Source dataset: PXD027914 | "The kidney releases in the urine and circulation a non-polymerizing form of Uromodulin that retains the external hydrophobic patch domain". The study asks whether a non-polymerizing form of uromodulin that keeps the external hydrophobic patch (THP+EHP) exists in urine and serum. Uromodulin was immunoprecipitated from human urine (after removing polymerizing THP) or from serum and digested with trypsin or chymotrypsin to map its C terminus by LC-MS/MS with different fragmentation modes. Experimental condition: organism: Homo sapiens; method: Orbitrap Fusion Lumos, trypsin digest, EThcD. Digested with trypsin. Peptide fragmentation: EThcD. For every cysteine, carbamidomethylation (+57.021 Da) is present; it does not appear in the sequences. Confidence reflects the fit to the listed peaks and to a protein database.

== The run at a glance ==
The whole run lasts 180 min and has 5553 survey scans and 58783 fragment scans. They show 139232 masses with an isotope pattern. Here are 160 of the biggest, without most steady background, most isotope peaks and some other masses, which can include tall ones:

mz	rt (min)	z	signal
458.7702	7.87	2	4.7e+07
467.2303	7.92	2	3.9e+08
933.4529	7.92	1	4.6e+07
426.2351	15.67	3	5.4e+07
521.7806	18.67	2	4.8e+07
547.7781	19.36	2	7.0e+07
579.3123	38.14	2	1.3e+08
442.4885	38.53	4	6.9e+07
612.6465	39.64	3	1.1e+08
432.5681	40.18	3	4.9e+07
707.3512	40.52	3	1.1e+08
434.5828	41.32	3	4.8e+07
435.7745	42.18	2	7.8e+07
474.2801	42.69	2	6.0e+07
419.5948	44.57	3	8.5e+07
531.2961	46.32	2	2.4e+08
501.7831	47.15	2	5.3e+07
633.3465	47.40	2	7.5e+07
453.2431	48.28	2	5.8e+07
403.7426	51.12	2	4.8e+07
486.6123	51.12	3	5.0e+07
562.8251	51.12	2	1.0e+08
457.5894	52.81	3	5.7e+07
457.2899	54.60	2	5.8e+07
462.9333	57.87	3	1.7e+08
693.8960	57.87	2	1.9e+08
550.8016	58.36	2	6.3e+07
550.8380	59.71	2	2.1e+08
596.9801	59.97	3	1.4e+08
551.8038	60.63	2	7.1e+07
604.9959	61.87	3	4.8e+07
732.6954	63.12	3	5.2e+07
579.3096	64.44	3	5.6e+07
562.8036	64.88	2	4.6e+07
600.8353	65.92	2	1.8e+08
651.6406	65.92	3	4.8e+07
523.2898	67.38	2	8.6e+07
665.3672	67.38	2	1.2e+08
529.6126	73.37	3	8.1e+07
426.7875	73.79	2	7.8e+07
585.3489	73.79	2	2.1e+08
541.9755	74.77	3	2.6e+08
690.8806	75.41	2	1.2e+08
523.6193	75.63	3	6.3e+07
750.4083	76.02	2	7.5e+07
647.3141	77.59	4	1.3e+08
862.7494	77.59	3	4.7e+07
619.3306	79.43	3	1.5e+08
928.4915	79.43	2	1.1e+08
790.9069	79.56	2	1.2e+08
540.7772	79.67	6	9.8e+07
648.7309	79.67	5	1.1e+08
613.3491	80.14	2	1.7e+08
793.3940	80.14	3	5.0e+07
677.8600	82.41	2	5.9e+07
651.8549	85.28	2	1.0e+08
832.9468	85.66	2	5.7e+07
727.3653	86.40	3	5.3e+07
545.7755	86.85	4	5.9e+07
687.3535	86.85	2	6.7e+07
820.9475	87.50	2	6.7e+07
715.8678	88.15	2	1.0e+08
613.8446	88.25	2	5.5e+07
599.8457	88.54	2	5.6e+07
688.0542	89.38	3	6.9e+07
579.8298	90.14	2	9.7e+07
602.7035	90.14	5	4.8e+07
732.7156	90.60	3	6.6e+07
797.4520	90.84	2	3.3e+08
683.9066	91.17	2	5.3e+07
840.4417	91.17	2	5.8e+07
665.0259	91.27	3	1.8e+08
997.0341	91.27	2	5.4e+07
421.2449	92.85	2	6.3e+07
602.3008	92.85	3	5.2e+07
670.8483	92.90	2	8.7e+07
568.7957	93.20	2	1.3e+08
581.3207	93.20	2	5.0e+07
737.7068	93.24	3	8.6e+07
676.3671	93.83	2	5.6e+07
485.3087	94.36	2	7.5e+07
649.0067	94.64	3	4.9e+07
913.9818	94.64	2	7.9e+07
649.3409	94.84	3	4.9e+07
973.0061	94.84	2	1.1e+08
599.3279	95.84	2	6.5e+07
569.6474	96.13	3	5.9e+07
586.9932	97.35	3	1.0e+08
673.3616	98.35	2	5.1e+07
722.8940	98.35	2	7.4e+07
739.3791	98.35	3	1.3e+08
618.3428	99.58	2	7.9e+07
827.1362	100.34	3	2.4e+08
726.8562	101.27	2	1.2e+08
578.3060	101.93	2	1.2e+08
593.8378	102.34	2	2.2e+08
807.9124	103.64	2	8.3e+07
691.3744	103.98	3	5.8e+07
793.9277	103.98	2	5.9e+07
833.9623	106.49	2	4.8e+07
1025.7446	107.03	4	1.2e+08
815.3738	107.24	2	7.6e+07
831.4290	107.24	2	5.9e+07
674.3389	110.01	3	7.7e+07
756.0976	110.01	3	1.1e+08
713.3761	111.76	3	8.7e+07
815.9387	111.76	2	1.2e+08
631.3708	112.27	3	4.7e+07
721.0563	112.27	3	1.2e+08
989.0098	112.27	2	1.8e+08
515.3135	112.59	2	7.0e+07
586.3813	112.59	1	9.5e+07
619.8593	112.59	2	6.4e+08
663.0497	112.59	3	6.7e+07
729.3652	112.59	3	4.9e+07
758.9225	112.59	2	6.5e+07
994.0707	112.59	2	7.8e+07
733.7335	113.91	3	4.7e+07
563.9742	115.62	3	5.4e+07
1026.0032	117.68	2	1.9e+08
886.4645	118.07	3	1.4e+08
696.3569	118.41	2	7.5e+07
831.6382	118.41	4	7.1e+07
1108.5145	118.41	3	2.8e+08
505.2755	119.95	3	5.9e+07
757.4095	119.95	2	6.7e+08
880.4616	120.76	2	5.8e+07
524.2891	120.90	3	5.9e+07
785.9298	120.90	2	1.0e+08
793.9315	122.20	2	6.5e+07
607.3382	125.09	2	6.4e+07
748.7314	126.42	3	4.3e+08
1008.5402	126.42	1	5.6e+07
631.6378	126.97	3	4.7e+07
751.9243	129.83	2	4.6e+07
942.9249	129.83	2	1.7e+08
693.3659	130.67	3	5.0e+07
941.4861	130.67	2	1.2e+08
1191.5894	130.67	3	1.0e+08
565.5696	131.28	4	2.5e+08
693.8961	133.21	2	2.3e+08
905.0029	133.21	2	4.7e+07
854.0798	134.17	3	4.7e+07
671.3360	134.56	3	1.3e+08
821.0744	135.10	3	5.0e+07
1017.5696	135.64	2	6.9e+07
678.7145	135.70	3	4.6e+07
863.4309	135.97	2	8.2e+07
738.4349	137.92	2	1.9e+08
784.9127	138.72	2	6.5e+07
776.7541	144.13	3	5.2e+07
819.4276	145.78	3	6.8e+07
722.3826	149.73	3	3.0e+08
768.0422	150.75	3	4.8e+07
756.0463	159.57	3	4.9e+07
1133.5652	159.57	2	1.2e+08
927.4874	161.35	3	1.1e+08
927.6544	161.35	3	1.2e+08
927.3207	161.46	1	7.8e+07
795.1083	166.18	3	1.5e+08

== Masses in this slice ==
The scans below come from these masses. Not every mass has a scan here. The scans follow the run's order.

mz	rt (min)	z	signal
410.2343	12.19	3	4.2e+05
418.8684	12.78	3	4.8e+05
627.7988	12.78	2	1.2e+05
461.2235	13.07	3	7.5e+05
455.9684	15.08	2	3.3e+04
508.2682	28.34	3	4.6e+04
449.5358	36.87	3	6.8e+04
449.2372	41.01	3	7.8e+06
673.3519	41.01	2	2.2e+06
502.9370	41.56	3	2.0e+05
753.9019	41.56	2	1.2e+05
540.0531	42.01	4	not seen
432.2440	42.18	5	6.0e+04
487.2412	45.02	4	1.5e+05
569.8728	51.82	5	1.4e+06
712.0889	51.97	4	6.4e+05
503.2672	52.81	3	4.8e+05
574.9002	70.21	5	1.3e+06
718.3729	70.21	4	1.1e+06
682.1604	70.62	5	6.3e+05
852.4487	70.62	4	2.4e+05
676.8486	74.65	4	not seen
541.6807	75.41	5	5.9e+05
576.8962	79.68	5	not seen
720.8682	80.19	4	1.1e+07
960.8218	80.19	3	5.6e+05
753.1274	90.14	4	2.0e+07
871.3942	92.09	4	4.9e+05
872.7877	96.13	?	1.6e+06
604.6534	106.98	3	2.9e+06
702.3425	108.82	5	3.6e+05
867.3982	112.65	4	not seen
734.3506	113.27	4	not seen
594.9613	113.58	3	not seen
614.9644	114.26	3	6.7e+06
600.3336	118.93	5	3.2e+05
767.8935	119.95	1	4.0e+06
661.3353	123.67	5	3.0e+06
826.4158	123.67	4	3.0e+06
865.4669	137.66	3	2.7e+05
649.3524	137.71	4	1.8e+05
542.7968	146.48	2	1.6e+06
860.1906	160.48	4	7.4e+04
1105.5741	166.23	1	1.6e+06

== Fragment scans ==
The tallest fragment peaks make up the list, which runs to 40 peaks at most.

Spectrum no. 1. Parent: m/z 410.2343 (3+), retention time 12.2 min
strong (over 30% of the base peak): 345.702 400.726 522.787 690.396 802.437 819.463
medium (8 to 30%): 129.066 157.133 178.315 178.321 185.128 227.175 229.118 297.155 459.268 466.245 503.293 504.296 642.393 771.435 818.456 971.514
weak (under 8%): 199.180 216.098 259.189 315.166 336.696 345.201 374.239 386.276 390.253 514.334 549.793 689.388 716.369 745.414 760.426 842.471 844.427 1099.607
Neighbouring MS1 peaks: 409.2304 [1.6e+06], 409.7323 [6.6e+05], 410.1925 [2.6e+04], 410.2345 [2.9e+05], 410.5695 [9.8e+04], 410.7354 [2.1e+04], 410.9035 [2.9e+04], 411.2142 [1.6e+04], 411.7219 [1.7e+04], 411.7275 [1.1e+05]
Peaks accounted for:
y8²⁺	466.245
y9²⁺ +I	522.787
z2 +KK	259.189
z4 +AE	459.268
z6 +QE	716.369
z7 +Q	844.427
b2 +AL	185.128
c4	386.276
c5 +Q	514.334
c6 +Q	642.393
c7 +E	771.435
c8 +A	842.471
c9 +E	971.514
c10 +K	1099.607
a2	157.133
Interpretation: ALIAQQEAEKK
Estimated confidence: secure
Could also be: none in contention

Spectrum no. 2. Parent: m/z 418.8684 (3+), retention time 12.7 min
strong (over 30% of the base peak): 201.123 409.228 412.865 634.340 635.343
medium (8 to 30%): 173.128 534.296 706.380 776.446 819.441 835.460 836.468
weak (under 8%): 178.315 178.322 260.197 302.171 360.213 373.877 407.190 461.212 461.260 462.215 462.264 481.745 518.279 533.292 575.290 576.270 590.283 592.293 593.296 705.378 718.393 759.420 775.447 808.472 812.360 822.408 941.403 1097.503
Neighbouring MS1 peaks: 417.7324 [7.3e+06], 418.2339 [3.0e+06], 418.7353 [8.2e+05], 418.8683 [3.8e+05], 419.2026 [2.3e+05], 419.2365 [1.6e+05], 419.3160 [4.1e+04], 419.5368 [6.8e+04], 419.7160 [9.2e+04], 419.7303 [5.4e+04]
Peaks accounted for:
y8²⁺	481.745
c7	812.360
c8 +E	941.403
c9 +R	1097.503
precursor-H2O³⁺	412.865
Interpretation: EYNM(ox)ALGERR
Estimated confidence: probable
Could also be: none in contention

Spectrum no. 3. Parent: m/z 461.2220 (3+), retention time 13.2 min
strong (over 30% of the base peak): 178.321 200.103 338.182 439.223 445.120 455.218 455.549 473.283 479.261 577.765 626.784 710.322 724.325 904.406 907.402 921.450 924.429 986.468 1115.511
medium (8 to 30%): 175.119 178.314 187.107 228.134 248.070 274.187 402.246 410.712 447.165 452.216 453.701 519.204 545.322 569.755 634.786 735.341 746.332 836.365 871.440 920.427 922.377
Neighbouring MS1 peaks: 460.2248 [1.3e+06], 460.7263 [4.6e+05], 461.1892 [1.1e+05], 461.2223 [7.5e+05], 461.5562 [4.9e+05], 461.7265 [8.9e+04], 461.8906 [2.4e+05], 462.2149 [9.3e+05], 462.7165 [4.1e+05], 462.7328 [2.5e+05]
Peaks accounted for:
y8	920.427
y10²⁺ +FS	577.765
y11²⁺ +N	634.786
z6	710.322
z8 +HG	904.406
z10²⁺ +FS	569.755
b2 +LN	228.134
c4	479.261
c8	871.440
c9 +D	986.468
c10 +E	1115.511
c11²⁺ +H	626.784
precursor-H2O³⁺	455.218
precursor-NH3³⁺	455.549
Interpretation: LNFSHGTPDEHK
Estimated confidence: secure
Could also be: none in contention

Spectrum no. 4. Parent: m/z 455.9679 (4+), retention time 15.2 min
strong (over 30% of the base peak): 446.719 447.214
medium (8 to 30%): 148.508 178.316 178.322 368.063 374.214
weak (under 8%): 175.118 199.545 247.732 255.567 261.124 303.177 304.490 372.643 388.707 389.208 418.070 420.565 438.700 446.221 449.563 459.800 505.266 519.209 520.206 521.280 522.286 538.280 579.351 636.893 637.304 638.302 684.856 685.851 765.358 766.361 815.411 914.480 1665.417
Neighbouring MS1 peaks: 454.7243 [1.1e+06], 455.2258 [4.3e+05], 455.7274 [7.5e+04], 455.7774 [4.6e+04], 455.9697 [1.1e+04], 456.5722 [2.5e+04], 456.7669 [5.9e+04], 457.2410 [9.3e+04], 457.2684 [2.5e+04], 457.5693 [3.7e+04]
Peaks accounted for: none made
Interpretation: not identified

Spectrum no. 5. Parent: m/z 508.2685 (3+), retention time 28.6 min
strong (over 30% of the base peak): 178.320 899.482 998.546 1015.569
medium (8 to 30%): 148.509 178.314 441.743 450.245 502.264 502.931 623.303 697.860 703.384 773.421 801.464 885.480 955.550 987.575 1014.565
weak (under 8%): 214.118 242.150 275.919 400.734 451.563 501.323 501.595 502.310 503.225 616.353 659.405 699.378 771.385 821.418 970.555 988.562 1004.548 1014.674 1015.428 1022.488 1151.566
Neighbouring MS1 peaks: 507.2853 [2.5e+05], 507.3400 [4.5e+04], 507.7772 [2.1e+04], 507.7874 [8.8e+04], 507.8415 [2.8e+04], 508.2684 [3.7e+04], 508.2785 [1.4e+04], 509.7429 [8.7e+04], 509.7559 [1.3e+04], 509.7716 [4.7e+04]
Peaks accounted for:
y5	623.303
z7	821.418
z9 +NS	1022.488
c5	502.310
c6 +N	616.353
c7 +S	703.384
c10 +TIS	1004.548
c11 +M(ox)	1151.566
b9-H2O²⁺	441.743
precursor-H2O³⁺	502.264
Interpretation: RAGVTNSTISM(ox)IEK
Estimated confidence: probable
Could also be: none in contention

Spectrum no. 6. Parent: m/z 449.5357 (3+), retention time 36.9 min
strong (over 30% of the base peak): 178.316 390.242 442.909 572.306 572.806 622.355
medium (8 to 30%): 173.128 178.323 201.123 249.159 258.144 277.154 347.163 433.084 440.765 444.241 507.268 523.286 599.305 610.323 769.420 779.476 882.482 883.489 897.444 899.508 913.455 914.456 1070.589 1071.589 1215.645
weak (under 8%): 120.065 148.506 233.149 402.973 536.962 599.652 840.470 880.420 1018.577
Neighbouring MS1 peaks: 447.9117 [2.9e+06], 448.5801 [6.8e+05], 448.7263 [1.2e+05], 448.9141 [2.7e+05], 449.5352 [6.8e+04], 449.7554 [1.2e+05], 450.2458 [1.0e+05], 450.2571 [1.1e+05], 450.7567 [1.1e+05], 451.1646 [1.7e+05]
Peaks accounted for: none made
Interpretation: not identified

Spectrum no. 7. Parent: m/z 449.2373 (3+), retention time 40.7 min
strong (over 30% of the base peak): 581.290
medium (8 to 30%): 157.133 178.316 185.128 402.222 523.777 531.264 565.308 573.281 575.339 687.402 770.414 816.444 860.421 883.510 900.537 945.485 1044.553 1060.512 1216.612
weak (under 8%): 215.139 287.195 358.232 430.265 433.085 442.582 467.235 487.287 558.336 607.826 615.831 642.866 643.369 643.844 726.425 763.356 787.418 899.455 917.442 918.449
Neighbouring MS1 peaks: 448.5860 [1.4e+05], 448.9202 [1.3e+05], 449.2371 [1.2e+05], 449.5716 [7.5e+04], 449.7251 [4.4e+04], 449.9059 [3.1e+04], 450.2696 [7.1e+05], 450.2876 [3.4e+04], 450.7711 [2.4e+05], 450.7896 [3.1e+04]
Peaks accounted for:
y6	763.356
y8²⁺ +GI	467.235
y9²⁺ +I	523.777
y10²⁺ +D	581.290
z2 +RK	287.195
z3 +D	402.222
z4 +E	531.264
z7 +ISE	860.421
z8 +G	917.442
z10²⁺ +DI	573.281
b2 +AI	185.128
c4	430.265
c5 +G	487.287
c7 +IS	687.402
c8 +E	816.444
c9 +E	945.485
c10 +D	1060.512
c11 +R	1216.612
z8+H	918.449
a2	157.133
Interpretation: AIDIGISEEDRK
Estimated confidence: secure
Could also be: none in contention

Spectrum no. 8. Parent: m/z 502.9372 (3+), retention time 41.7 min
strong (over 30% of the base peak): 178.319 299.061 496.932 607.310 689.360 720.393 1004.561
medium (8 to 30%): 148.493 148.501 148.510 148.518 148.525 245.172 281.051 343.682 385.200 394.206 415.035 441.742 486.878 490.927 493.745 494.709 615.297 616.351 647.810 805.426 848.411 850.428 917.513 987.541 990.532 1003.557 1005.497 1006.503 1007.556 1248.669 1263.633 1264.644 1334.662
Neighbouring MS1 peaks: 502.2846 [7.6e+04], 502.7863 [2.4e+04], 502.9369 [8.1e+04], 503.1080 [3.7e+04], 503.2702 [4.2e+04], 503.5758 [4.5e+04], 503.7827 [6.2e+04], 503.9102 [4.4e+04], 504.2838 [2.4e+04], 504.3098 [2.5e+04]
Compared with scan 5, the neutral mass is about 15.99 Da lighter. Shared peaks include scan 5's c6. Shifted by that mass: that scan's y5 to 607.310, z7 to 805.426, z9 to 1006.503.
Peaks accounted for:
y5	607.310
y6 +I	720.393
z7	805.426
z9 +NS	1006.503
z12 +GVT	1263.633
z13 +A	1334.662
b7²⁺	343.682
b8²⁺ +T	394.206
c2 +RA	245.172
c6	616.351
c9 +STI	917.513
c12 +SMI	1248.669
c13²⁺ +E	689.360
y9-NH3	1005.497
z12+H	1264.644
b8-H2O²⁺	385.200
b9-H2O²⁺	441.742
precursor-H2O³⁺	496.932
Interpretation: RAGVTNSTISMIEK
Estimated confidence: secure
Could also be: none in contention

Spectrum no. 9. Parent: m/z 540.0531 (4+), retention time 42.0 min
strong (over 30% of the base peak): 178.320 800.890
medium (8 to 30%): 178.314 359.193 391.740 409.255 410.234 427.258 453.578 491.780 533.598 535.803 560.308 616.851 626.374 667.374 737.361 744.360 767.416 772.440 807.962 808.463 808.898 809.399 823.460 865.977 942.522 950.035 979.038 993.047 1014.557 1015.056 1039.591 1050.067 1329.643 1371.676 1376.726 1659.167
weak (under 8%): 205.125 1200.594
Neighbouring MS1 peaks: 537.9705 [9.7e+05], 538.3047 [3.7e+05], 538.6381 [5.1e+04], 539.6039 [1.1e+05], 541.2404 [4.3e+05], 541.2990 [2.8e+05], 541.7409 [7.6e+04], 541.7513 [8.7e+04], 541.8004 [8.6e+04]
Peaks accounted for:
y5	560.308
y9	942.522
z10	1039.591
z13 +AEH	1376.726
z15²⁺ +IR	823.460
z17²⁺ +RP	950.035
c6	626.374
c7²⁺ +R	391.740
c8²⁺ +A	427.258
c9²⁺ +E	491.780
c11²⁺ +HL	616.851
c12²⁺ +T	667.374
c14²⁺ +LP	772.440
c15²⁺ +A	807.962
c18²⁺ +DVQ	979.038
c19²⁺ +A	1014.557
b8-NH3²⁺	410.234
c15²⁺ iso1	808.463
c19²⁺ iso1	1015.056
Interpretation: GNARPIRAEHLTLPADVQAK
Estimated confidence: secure
Could also be: none in contention

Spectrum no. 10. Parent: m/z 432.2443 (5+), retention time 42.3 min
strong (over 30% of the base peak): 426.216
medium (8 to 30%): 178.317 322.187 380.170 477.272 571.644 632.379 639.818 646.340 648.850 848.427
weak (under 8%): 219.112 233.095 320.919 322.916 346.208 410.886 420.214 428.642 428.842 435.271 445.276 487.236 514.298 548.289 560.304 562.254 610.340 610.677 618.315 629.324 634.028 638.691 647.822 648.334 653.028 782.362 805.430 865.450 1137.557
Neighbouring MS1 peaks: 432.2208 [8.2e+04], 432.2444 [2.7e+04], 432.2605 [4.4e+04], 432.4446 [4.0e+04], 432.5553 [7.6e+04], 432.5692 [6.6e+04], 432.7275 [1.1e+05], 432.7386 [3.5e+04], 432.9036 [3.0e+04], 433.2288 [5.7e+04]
Peaks accounted for:
y3 +QAK	346.208
y4 +V	445.276
y5 +D	560.304
b13³⁺	477.272
b16³⁺ +PAD	571.644
c17³⁺	610.340
c18³⁺ +Q	653.028
precursor-H2O⁵⁺	428.642
precursor-NH3⁵⁺	428.842
c17³⁺ iso1	610.677
Interpretation: GNARPIRAEHLTLPADVQAK
Estimated confidence: probable
Could also be: none in contention

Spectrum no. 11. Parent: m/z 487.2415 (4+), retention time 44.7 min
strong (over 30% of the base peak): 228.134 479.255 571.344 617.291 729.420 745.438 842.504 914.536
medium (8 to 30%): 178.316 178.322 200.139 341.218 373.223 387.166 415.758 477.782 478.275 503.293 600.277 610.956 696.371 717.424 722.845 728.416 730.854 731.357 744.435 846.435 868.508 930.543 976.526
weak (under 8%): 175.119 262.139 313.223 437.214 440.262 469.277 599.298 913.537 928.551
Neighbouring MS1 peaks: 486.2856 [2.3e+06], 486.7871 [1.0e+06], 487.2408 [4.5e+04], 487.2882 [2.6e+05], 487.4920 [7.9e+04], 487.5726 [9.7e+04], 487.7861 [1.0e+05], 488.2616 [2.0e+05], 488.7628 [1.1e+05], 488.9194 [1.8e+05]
Peaks accounted for:
z15³⁺	610.956
Interpretation: VKFMHCLPAFHNSETK
Estimated confidence: uncertain
Could also be: none in contention
Likely co-fragmented peptide: NLLQTNIR/2 at m/z 486.29, with y1 175.119, b2 228.134, b3 341.218, b4 469.277, y4 503.293, y6 744.435

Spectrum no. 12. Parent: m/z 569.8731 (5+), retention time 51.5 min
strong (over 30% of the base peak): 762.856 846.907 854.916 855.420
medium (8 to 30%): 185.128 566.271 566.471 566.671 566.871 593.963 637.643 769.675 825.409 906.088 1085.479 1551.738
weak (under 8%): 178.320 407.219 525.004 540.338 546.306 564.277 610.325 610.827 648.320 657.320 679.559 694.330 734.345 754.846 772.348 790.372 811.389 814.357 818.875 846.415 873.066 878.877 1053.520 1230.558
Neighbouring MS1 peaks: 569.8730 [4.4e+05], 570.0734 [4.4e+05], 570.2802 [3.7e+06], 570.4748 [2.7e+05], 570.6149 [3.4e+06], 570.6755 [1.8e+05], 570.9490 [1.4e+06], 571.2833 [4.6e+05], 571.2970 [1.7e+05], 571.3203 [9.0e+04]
Peaks accounted for:
y17³⁺	593.963
y18³⁺ +M	637.643
y22³⁺	790.372
z5	540.338
z12²⁺	610.325
z12³⁺	407.219
z19³⁺	694.330
c20²⁺	1085.479
c21³⁺ +H	769.675
c24³⁺ +RPG	873.066
c25³⁺ +V	906.088
precursor-H2O⁵⁺	566.271
precursor-NH3⁵⁺	566.471
precursor-NH3⁵⁺ iso1	566.671
precursor-NH3⁵⁺ iso2	566.871
z12²⁺ iso1	610.827
Interpretation: IFSEQGSWMSDQDVEGGNKGHRPGVK
Estimated confidence: probable
Could also be: none in contention

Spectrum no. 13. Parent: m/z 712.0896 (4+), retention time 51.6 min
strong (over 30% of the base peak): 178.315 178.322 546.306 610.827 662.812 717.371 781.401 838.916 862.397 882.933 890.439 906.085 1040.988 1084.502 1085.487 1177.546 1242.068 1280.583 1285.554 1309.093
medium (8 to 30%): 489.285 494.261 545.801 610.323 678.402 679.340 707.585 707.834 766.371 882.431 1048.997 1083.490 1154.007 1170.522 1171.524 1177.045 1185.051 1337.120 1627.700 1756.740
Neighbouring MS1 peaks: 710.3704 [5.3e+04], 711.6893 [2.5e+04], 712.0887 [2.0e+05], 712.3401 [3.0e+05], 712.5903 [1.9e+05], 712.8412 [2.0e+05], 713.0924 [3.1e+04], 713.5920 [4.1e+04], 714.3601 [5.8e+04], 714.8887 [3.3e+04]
Peaks accounted for:
y17²⁺	890.439
y19²⁺ +WM	1048.997
y22²⁺ +QGS	1185.051
y24³⁺ +SE	862.397
z11²⁺	545.801
z12²⁺ +E	610.323
z14²⁺ +DV	717.371
z15²⁺ +Q	781.401
z16²⁺ +D	838.916
z17²⁺ +S	882.431
z19²⁺ +WM	1040.988
z20²⁺ +S	1084.502
z22²⁺ +QG	1177.045
c4	494.261
c6 +QG	679.340
c7 +S	766.371
c9 +WM	1083.490
c10 +S	1170.522
c11 +D	1285.554
c14 +QDV	1627.700
c15 +E	1756.740
c21²⁺	1154.007
c23²⁺ +RP	1280.583
c24²⁺ +G	1309.093
c25³⁺ +V	906.085
z6+H	678.402
precursor-H2O⁴⁺	707.585
precursor-NH3⁴⁺	707.834
z17²⁺ iso1	882.933
c10 iso1	1171.524
z22²⁺ iso1	1177.546
Interpretation: IFSEQGSWMSDQDVEGGNKGHRPGVK
Estimated confidence: secure
Could also be: none in contention

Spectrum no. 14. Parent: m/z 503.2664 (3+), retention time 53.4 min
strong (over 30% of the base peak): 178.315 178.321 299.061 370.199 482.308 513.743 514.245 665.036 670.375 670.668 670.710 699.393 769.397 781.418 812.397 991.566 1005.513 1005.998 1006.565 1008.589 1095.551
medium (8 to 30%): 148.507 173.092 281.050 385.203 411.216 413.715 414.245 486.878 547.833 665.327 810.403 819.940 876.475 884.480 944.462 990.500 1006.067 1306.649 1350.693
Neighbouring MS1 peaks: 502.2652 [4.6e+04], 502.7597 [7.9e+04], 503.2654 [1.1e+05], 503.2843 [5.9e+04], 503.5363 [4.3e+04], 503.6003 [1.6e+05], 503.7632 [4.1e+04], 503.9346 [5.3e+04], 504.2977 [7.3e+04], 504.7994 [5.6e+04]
Peaks accounted for:
y4	482.308
y6²⁺ +PC	370.199
y7²⁺ +S	413.715
z7	810.403
z9 +WV	1095.551
z12 +GPG	1306.649
b8	769.397
b8²⁺	385.203
b10²⁺ +PC	513.743
c5	414.245
c7 +WV	699.393
c13	1350.693
b10²⁺ iso1	514.245
Interpretation: KGGPGWVSPCPIPR
Estimated confidence: probable
Could also be: none in contention

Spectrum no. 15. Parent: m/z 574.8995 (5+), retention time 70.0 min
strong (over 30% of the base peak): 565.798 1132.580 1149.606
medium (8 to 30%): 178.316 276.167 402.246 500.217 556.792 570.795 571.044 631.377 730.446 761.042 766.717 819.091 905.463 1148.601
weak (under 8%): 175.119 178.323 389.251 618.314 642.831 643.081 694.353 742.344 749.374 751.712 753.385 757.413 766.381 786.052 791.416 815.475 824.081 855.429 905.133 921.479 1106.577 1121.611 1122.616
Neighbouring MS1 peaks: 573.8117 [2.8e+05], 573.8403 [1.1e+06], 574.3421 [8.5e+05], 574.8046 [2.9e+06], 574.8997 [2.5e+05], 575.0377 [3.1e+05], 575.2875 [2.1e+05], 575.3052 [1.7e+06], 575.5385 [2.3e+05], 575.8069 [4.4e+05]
Peaks accounted for:
y1 +R	175.119
y3 +VQ	402.246
z22³⁺	819.091
b21³⁺	786.052
c13²⁺	757.413
c20³⁺	753.385
c24³⁺	905.133
c24³⁺ iso1	905.463
Interpretation: VYHIVYNPPKVEGKDDVTGEDLVQR
Estimated confidence: probable
Could also be: none in contention

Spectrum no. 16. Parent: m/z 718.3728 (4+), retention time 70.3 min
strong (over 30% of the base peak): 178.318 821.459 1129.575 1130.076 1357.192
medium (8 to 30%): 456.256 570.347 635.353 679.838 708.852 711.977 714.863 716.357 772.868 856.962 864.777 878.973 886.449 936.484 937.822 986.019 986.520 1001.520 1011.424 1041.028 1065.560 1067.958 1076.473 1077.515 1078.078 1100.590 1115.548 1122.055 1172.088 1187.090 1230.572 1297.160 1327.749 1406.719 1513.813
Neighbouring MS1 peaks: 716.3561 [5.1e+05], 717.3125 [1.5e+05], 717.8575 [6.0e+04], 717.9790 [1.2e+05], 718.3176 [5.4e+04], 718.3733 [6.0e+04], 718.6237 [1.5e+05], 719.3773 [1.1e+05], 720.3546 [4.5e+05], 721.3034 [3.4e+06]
Peaks accounted for:
y13²⁺	716.357
y20²⁺	1130.076
z10	1115.548
z11 +D	1230.572
z12²⁺ +K	679.838
z14²⁺ +EG	772.868
z16²⁺ +KV	886.449
z20²⁺	1122.055
z23³⁺ +HIV	864.777
c9	1100.590
c11 +KV	1327.749
c13 +EG	1513.813
c14²⁺ +K	821.459
c15²⁺ +D	878.973
c16²⁺ +D	936.484
c17²⁺ +V	986.019
c20²⁺ +TGE	1129.575
c21²⁺ +D	1187.090
c24²⁺ +LVQ	1357.192
z9+H	1001.520
b9-H2O	1065.560
c17²⁺ iso1	986.520
Interpretation: VYHIVYNPPKVEGKDDVTGEDLVQR
Estimated confidence: secure
Could also be: none in contention

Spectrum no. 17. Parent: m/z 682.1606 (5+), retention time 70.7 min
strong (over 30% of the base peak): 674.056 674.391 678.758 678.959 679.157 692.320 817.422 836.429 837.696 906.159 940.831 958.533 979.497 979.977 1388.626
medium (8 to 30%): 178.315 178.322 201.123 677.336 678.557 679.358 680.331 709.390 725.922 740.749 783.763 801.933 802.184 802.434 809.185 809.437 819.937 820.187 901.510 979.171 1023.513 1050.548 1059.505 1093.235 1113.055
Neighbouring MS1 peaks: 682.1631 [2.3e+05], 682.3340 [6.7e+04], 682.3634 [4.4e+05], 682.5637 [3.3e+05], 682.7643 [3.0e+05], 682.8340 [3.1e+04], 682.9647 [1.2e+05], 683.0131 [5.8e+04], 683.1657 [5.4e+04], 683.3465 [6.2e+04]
Peaks accounted for:
z8	901.510
z9 +G	958.533
z14²⁺	725.922
z19³⁺	674.056
z21³⁺ +AE	740.749
z22³⁺ +E	783.763
z26³⁺	906.159
c7	692.320
c11	1059.505
c14 +EAE	1388.626
c22²⁺	1113.055
c24³⁺ +KP	817.422
c25³⁺ +G	836.429
c28³⁺ +SLL	940.831
c29³⁺ +D	979.171
c31³⁺ +TI	1050.548
c32³⁺ +Q	1093.235
precursor-H2O⁵⁺	678.557
precursor-NH3⁵⁺	678.758
int(VT)	201.123
z19³⁺ iso1	674.391
precursor-NH3⁵⁺ iso1	678.959
precursor-NH3⁵⁺ iso2	679.157
precursor-NH3⁵⁺ iso3	679.358
c29³⁺ iso1	979.497
Interpretation: DSGTNVTAPAQEAEKPKSEVPAKPGSLLDTIQK
Estimated confidence: probable
Could also be: none in contention

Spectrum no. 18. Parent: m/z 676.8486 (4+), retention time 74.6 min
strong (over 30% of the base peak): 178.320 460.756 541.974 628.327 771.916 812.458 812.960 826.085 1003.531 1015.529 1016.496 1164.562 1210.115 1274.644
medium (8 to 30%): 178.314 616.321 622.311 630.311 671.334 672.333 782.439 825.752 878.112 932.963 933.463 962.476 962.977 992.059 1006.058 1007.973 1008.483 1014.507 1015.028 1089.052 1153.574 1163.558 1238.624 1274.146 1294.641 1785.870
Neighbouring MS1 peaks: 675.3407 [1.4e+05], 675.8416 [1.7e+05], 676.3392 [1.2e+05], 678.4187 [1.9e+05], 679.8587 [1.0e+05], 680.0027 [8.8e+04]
Peaks accounted for:
y20²⁺	1003.531
z7	782.439
z15²⁺	771.916
z24³⁺	825.752
b13²⁺	630.311
c9	962.476
c12 +GSG	1163.558
c22²⁺	1089.052
c23²⁺ +E	1153.574
c24²⁺ +L	1210.115
c26²⁺ +AG	1274.146
c19-H	1785.870
z24³⁺ iso1	826.085
c12 iso1	1164.562
c26²⁺ iso1	1274.644
Interpretation: GGVNFSHVFGSGLPPSASAHRPELAGR
Estimated confidence: probable
Could also be: none in contention

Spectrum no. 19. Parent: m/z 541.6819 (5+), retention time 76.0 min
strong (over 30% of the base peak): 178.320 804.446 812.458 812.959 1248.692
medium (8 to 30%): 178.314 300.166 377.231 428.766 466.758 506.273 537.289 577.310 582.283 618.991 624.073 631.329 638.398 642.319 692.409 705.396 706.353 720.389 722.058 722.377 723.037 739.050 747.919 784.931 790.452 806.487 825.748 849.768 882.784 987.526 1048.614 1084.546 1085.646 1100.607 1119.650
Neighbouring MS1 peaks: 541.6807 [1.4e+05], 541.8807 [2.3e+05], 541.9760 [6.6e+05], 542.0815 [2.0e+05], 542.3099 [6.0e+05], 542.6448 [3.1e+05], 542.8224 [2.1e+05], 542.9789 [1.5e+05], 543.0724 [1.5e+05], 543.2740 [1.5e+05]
Peaks accounted for:
z24³⁺	825.748
c12²⁺	582.283
c26³⁺	849.768
Interpretation: GGVNFSHVFGSGLPPSASAHRPELAGR
Estimated confidence: uncertain
Could also be: none in contention

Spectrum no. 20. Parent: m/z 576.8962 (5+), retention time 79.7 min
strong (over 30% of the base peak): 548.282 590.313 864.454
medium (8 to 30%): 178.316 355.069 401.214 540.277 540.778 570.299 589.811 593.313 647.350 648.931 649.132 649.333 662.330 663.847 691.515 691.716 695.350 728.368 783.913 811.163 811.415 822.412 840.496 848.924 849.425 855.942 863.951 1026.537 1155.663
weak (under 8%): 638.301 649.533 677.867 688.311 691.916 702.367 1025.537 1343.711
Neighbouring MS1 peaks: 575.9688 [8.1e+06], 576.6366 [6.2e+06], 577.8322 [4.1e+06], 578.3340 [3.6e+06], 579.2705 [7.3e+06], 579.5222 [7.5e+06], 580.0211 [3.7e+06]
Peaks accounted for:
y18³⁺	662.330
y19³⁺ +V	695.350
y20³⁺ +V	728.368
z15²⁺	848.924
c11²⁺	593.313
z15²⁺ iso1	849.425
Interpretation: RTDDLPVVGSQNLYLTGHDEVHSLSK
Estimated confidence: uncertain
Could also be: none in contention
Likely co-fragmented peptide: GSEVGAHILSGAVFEPR/3 at m/z 575.97, with y3 401.214, y4 548.282, y5 647.350, b9 864.454

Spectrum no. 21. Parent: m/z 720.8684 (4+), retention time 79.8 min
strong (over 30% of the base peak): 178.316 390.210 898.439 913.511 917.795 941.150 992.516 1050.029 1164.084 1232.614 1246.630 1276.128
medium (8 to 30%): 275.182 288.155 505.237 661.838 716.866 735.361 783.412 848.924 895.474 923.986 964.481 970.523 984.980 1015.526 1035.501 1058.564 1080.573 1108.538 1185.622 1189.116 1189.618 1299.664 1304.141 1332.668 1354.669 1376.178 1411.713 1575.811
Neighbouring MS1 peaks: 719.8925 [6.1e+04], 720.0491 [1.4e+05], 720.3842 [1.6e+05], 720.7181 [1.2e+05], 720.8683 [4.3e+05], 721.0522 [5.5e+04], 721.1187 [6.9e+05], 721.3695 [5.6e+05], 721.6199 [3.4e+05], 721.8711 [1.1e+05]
Peaks accounted for:
y10	1108.538
y12²⁺ +LT	661.838
y17²⁺	964.481
z7	783.412
z8 +D	898.439
z9 +H	1035.501
z13²⁺	735.361
z15²⁺ +NL	848.924
z18²⁺ +GSQ	984.980
z22²⁺	1189.116
z23²⁺ +D	1246.630
z24²⁺ +D	1304.141
z25²⁺ +T	1354.669
c2 +RT	275.182
c3 +D	390.210
c4 +D	505.237
c8	913.511
c9 +G	970.523
c11 +SQ	1185.622
c12 +N	1299.664
c14 +LY	1575.811
c16²⁺ +LT	895.474
c17²⁺ +G	923.986
c18²⁺ +H	992.516
c19²⁺ +D	1050.029
c21²⁺ +EV	1164.084
c22²⁺ +H	1232.614
c23²⁺ +S	1276.128
c24²⁺ +L	1332.668
c25²⁺ +S	1376.178
c25³⁺	917.795
int(SLS)	288.155
z22²⁺ iso1	1189.618
Interpretation: RTDDLPVVGSQNLYLTGHDEVHSLSK
Estimated confidence: secure
Could also be: none in contention

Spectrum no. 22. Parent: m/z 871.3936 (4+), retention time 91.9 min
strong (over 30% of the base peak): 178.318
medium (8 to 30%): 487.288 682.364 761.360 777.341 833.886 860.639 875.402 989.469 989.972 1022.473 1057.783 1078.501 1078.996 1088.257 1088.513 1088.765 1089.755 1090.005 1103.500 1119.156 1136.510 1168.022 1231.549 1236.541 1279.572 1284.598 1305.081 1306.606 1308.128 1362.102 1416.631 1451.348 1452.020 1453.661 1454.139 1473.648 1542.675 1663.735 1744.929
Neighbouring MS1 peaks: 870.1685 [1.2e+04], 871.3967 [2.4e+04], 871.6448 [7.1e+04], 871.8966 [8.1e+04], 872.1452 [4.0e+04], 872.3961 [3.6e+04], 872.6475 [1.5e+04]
Peaks accounted for:
y5	682.364
z13²⁺	777.341
z14²⁺ +L	833.886
z21²⁺	1231.549
z22²⁺ +F	1305.081
z23²⁺ +N	1362.102
c5	487.288
c7 +CN	761.360
c8 +N	875.402
c9 +F	1022.473
c11 +QE	1279.572
c12 +H	1416.631
c19²⁺	1078.996
c20²⁺ +D	1136.510
c22²⁺ +AE	1236.541
c26²⁺	1473.648
Interpretation: LLADGCNNFQEHCIAGLEPDAEQM(ox)AQHLER
Estimated confidence: probable
Could also be: none in contention

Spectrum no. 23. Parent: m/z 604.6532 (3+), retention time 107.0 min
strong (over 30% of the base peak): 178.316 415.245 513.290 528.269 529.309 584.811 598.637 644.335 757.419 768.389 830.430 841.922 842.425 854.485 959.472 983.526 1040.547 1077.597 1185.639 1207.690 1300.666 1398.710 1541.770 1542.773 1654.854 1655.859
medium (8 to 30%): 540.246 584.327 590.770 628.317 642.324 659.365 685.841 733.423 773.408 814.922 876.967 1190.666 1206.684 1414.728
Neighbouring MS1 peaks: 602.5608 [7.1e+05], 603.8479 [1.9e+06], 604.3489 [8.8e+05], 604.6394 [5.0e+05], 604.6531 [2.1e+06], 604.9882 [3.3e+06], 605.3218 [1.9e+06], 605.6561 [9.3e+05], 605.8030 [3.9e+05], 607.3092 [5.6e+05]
Peaks accounted for:
y5	529.309
y6 +D	644.335
y7 +I	757.419
y14	1414.728
z5	513.290
z6 +D	628.317
z8 +LI	854.485
z9 +E	983.526
z10 +G	1040.547
z14	1398.710
z15²⁺ +H	768.389
z16²⁺ +F	841.922
b10²⁺	528.269
b11²⁺ +I	584.811
b12²⁺ +D	642.324
b13²⁺ +S	685.841
c3 +LFH	415.245
c5 +FP	659.365
c7 +GG	773.408
c8 +G	830.430
c9 +E	959.472
c11 +LI	1185.639
c12 +D	1300.666
c15 +SPG	1541.770
c16 +I	1654.854
z16²⁺ iso1	842.425
c15 iso1	1542.773
c16 iso1	1655.859
Interpretation: LFHFPGGGELIDSPGIR
Estimated confidence: secure
Could also be: none in contention

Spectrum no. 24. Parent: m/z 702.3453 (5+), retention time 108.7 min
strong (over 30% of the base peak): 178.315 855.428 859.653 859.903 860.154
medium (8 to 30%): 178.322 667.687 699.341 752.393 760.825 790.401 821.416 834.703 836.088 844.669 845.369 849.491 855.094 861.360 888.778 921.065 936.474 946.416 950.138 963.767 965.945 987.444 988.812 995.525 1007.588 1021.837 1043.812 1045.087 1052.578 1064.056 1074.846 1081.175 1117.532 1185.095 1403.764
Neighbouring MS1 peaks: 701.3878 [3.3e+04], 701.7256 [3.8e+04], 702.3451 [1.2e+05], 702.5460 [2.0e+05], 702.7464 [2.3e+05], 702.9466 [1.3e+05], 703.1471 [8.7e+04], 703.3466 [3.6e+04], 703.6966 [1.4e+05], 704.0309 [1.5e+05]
Peaks accounted for:
y24³⁺	963.767
y25³⁺ +A	987.444
z7	845.369
z8 +T	946.416
z13²⁺	760.825
z21³⁺	834.703
z28³⁺	1081.175
c9	1007.588
c15²⁺	849.491
c20²⁺	1185.095
c20³⁺	790.401
c21³⁺ +H	836.088
c22³⁺ +G	855.094
c23³⁺ +T	888.778
c25³⁺ +SP	950.138
c28³⁺ +DVC	1074.846
c29³⁺ +Q	1117.532
c22³⁺ iso1	855.428
Interpretation: HLILAAIEEFPHIPVCMHQDHGTSPDVCQR
Estimated confidence: probable
Could also be: none in contention

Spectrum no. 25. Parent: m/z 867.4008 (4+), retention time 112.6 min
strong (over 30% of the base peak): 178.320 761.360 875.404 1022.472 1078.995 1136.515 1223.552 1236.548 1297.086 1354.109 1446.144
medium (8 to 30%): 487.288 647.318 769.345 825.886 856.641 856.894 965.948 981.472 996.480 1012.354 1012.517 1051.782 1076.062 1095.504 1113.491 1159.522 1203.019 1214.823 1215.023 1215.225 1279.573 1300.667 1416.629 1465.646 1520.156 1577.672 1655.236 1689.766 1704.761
Compared with scan 22, the neutral mass is about 15.97 Da lighter. The peaks in common include scan 22's c7, c8, c9, c11, c12, c19²⁺, c20²⁺ and c22²⁺. Moved by the same mass, divided by the ion's charge: scan 22's c26²⁺ to 1465.646, z13²⁺ to 769.345, z14²⁺ to 825.886, z21²⁺ to 1223.552, z22²⁺ to 1297.086.
Peaks accounted for:
z8	996.480
z13²⁺	769.345
z14²⁺ +L	825.886
z20²⁺	1159.522
z21²⁺ +Q	1223.552
z22²⁺ +F	1297.086
z23²⁺ +N	1354.109
z27³⁺	1051.782
c5	487.288
c6 +C	647.318
c7 +N	761.360
c8 +N	875.404
c9 +F	1022.472
c11 +QE	1279.573
c12 +H	1416.629
c17²⁺	965.948
c19²⁺ +EP	1078.995
c20²⁺ +D	1136.515
c22²⁺ +AE	1236.548
c26²⁺	1465.646
c29²⁺ +HLE	1655.236
Interpretation: LLADGCNNFQEHCIAGLEPDAEQMAQHLER
Estimated confidence: probable
Could also be: none in contention

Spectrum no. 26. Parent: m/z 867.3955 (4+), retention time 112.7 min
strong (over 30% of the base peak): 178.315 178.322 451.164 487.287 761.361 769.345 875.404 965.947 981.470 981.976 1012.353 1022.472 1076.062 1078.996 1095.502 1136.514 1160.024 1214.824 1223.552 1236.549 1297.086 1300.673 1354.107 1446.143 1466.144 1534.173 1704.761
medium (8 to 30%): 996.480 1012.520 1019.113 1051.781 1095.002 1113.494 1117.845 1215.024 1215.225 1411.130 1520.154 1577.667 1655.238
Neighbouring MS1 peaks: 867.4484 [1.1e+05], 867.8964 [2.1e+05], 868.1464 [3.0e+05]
Same precursor as scan 25 and at about the same time. The peaks in common include that scan's c22²⁺, c29²⁺, z8, z13²⁺, z21²⁺, z22²⁺, z23²⁺ and z27³⁺.
Peaks accounted for:
z8	996.480
z13²⁺	769.345
z19²⁺	1095.002
z21²⁺ +QE	1223.552
z22²⁺ +F	1297.086
z23²⁺ +N	1354.107
z24²⁺ +N	1411.130
z27³⁺ +DGC	1051.781
c5	487.287
c7 +CN	761.361
c8 +N	875.404
c9 +F	1022.472
c17²⁺	965.947
c19²⁺ +EP	1078.996
c20²⁺ +D	1136.514
c22²⁺ +AE	1236.549
c27²⁺	1534.173
c29²⁺ +LE	1655.238
z19²⁺ iso1	1095.502
Interpretation: LLADGCNNFQEHCIAGLEPDAEQMAQHLER
Estimated confidence: probable
Could also be: none in contention

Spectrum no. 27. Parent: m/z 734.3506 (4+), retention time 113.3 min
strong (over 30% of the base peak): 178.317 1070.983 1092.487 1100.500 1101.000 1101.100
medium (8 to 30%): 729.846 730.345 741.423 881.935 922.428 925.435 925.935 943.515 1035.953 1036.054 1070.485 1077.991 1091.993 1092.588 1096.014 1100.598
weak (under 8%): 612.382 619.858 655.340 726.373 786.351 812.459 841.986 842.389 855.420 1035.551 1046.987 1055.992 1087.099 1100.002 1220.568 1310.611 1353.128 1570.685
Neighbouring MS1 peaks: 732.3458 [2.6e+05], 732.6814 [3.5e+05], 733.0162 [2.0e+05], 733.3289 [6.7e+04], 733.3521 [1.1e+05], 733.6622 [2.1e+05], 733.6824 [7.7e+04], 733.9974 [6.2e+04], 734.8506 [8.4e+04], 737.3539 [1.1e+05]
Peaks accounted for:
z12²⁺	786.351
z18²⁺	1096.014
c15²⁺	881.935
c20²⁺	1220.568
y12-NH3	1570.685
b18-H2O²⁺	1077.991
precursor-H2O⁴⁺	729.846
Interpretation: GLELEWSGQLPHHFNYYTSYTYTK
Estimated confidence: uncertain
Could also be: none in contention

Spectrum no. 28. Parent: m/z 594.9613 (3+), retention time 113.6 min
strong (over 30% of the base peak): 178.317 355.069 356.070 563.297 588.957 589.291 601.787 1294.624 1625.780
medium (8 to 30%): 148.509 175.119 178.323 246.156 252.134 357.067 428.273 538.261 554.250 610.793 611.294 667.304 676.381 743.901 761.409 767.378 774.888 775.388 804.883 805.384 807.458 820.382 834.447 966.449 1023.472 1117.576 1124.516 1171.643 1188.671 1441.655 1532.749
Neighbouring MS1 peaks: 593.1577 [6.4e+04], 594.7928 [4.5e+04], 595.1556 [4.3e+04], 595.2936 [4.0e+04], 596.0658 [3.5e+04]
Peaks accounted for:
y1 +R	175.119
y2 +A	246.156
y5 +GM(ox)L	563.297
y6 +L	676.381
y8 +GT	834.447
y15²⁺	774.888
z7	761.409
z11	1117.576
z15	1532.749
b8	820.382
c2 +FS	252.134
c5 +SAQ	538.261
c6 +E	667.304
c9 +AVE	966.449
c10 +G	1023.472
c11 +T	1124.516
c13 +LG	1294.624
c14 +M(ox)	1441.655
c16 +LA	1625.780
precursor-H2O³⁺	588.957
precursor-H2O³⁺ iso1	589.291
y15²⁺ iso1	775.388
Interpretation: FSSAQEAVEGTLGM(ox)LAR
Estimated confidence: secure
Could also be: none in contention

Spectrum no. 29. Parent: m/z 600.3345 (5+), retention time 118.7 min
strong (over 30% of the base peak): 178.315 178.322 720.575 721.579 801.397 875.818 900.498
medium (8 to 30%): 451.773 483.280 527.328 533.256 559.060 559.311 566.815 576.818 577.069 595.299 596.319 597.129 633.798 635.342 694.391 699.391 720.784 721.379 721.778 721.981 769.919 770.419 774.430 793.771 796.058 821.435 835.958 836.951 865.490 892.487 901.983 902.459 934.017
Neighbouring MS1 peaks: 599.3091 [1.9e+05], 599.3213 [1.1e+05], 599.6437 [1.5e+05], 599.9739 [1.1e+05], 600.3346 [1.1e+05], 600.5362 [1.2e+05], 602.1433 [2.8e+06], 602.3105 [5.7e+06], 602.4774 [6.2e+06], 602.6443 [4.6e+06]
Peaks accounted for:
y6	694.391
z16²⁺	865.490
z17²⁺ +H	934.017
z22³⁺	821.435
c9²⁺	566.815
c10²⁺ +H	635.342
c11²⁺ +K	699.391
c20³⁺	774.430
Interpretation: RLLHTIDEHHKDINLLVNAAGVFFPK
Estimated confidence: uncertain
Could also be: none in contention

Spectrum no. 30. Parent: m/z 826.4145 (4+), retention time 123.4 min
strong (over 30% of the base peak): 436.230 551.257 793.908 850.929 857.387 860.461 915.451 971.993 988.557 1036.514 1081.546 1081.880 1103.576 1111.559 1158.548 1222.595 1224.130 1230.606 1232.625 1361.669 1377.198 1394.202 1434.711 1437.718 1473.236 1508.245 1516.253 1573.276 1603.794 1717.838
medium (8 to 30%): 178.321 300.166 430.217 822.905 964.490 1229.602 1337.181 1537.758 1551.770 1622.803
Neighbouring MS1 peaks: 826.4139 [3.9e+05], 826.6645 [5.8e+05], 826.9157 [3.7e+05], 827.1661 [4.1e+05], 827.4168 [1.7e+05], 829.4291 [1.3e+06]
Peaks accounted for:
y21²⁺	1230.606
y26²⁺	1516.253
z4	430.217
z8	857.387
z11 +FKP	1229.602
z14²⁺ +LPF	793.908
z15²⁺ +N	850.929
z16²⁺ +E	915.451
z17²⁺ +L	971.993
z18²⁺ +E	1036.514
z20²⁺ +DE	1158.548
z21²⁺ +K	1222.595
z24²⁺ +IPV	1377.198
z25²⁺ +D	1434.711
z26²⁺ +F	1508.245
c3 +DRF	436.230
c4 +D	551.257
c7 +IPV	860.461
c8 +K	988.557
c9 +D	1103.576
c10 +E	1232.625
c11 +E	1361.669
c13 +LE	1603.794
c14 +N	1717.838
c16²⁺ +LP	964.490
c18²⁺ +FF	1111.559
c20²⁺ +KP	1224.130
c22²⁺ +EP	1337.181
c23²⁺ +N	1394.202
c24²⁺ +S	1437.718
c25²⁺ +A	1473.236
c26²⁺ +E	1537.758
c27²⁺ +A	1573.276
Interpretation: DRFDIPVKDEELENLPFFKPEPNSAEAR
Estimated confidence: secure
Could also be: none in contention

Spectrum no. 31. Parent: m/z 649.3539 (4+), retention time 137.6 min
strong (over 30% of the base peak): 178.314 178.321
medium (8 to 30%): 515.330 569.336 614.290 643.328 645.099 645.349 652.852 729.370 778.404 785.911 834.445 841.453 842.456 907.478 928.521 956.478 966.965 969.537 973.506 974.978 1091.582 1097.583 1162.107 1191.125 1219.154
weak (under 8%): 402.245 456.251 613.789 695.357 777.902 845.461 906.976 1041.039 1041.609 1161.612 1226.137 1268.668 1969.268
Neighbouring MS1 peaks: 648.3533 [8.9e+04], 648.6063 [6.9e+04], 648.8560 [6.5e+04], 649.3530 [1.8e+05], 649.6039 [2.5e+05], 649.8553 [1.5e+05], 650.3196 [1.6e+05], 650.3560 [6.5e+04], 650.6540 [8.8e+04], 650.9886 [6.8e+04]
Peaks accounted for:
y15²⁺	729.370
y16²⁺ +L	785.911
y17²⁺ +L	842.456
y18²⁺ +E	906.976
z16²⁺	777.902
z17²⁺ +L	834.445
z21²⁺	1041.039
z22²⁺ +L	1097.583
z23²⁺ +Q	1161.612
b9²⁺	456.251
b11²⁺ +LL	569.336
c4	402.245
c5 +L	515.330
c9	928.521
c10 +L	1041.609
c19²⁺	969.537
c25²⁺	1219.154
precursor-NH3⁴⁺	645.099
precursor-NH3⁴⁺ iso1	645.349
z16²⁺ iso1	778.404
y18²⁺ iso1	907.478
z23²⁺ iso1	1162.107
Interpretation: KAGQLNGLELLDQLEGLAGDAGAGKR
Estimated confidence: probable
Could also be: none in contention

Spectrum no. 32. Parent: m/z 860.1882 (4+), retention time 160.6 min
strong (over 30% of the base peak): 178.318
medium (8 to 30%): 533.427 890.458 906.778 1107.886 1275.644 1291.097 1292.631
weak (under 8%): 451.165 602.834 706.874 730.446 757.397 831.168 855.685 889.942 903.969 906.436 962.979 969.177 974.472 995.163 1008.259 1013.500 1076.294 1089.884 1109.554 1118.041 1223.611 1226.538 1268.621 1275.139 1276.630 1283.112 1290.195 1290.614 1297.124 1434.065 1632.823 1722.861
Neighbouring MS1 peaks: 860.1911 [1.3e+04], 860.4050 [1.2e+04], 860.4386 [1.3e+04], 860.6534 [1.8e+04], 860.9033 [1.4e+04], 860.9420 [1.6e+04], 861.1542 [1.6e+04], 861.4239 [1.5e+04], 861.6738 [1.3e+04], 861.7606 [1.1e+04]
Peaks accounted for:
y18²⁺	962.979
y19²⁺ +T	1013.500
z8	890.458
z16	1632.823
b12²⁺	706.874
b13²⁺ +T	757.397
b20²⁺	1118.041
c6	730.446
c15²⁺	903.969
c23²⁺	1275.139
y24-NH3²⁺	1297.124
precursor-H2O⁴⁺	855.685
c23²⁺ iso1	1275.644
Interpretation: KLIEQTDAWEVVTFEDASTAPISYMRPVAAV
Estimated confidence: outside chance
Could also be: KLLEQTDAWEVVTFEDASTAPISYMRPVAAV (outside chance)
The sequence fits with Ile and with Leu.

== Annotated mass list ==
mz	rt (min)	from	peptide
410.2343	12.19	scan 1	ALIAQQEAEKK
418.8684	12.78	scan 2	EYNM(ox)ALGERR
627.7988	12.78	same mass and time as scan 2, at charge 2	EYNM(ox)ALGERR
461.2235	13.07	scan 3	LNFSHGTPDEHK
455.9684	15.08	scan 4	no label
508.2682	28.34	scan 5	RAGVTNSTISM(ox)IEK
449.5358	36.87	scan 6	no label
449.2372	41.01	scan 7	AIDIGISEEDRK
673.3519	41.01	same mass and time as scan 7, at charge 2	AIDIGISEEDRK
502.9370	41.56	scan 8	RAGVTNSTISMIEK
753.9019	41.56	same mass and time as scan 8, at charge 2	RAGVTNSTISMIEK
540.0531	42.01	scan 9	GNARPIRAEHLTLPADVQAK
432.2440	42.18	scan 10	GNARPIRAEHLTLPADVQAK
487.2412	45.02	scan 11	VKFMHCLPAFHNSETK (uncertain)
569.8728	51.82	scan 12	IFSEQGSWMSDQDVEGGNKGHRPGVK
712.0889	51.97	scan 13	IFSEQGSWMSDQDVEGGNKGHRPGVK
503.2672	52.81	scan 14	KGGPGWVSPCPIPR
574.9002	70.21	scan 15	VYHIVYNPPKVEGKDDVTGEDLVQR
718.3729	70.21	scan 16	VYHIVYNPPKVEGKDDVTGEDLVQR
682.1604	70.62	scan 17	DSGTNVTAPAQEAEKPKSEVPAKPGSLLDTIQK
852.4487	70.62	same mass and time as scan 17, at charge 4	DSGTNVTAPAQEAEKPKSEVPAKPGSLLDTIQK
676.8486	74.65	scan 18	GGVNFSHVFGSGLPPSASAHRPELAGR
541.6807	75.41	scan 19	GGVNFSHVFGSGLPPSASAHRPELAGR (only a guess)
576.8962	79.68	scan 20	RTDDLPVVGSQNLYLTGHDEVHSLSK (uncertain)
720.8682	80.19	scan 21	RTDDLPVVGSQNLYLTGHDEVHSLSK
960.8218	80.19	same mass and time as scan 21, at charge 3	RTDDLPVVGSQNLYLTGHDEVHSLSK
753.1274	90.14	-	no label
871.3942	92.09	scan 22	LLADGCNNFQEHCIAGLEPDAEQM(ox)AQHLER
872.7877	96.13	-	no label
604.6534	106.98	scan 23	LFHFPGGGELIDSPGIR
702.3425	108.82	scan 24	HLILAAIEEFPHIPVCMHQDHGTSPDVCQR
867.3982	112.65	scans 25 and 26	LLADGCNNFQEHCIAGLEPDAEQMAQHLER
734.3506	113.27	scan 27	GLELEWSGQLPHHFNYYTSYTYTK (uncertain)
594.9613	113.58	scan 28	FSSAQEAVEGTLGM(ox)LAR
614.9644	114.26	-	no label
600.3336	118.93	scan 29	RLLHTIDEHHKDINLLVNAAGVFFPK (uncertain)
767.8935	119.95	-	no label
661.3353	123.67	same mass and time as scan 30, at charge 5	DRFDIPVKDEELENLPFFKPEPNSAEAR
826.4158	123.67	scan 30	DRFDIPVKDEELENLPFFKPEPNSAEAR
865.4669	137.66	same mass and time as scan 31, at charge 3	KAGQLNGLELLDQLEGLAGDAGAGKR
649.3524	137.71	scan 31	KAGQLNGLELLDQLEGLAGDAGAGKR
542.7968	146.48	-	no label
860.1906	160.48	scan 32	KLIEQTDAWEVVTFEDASTAPISYMRPVAAV (only a guess)
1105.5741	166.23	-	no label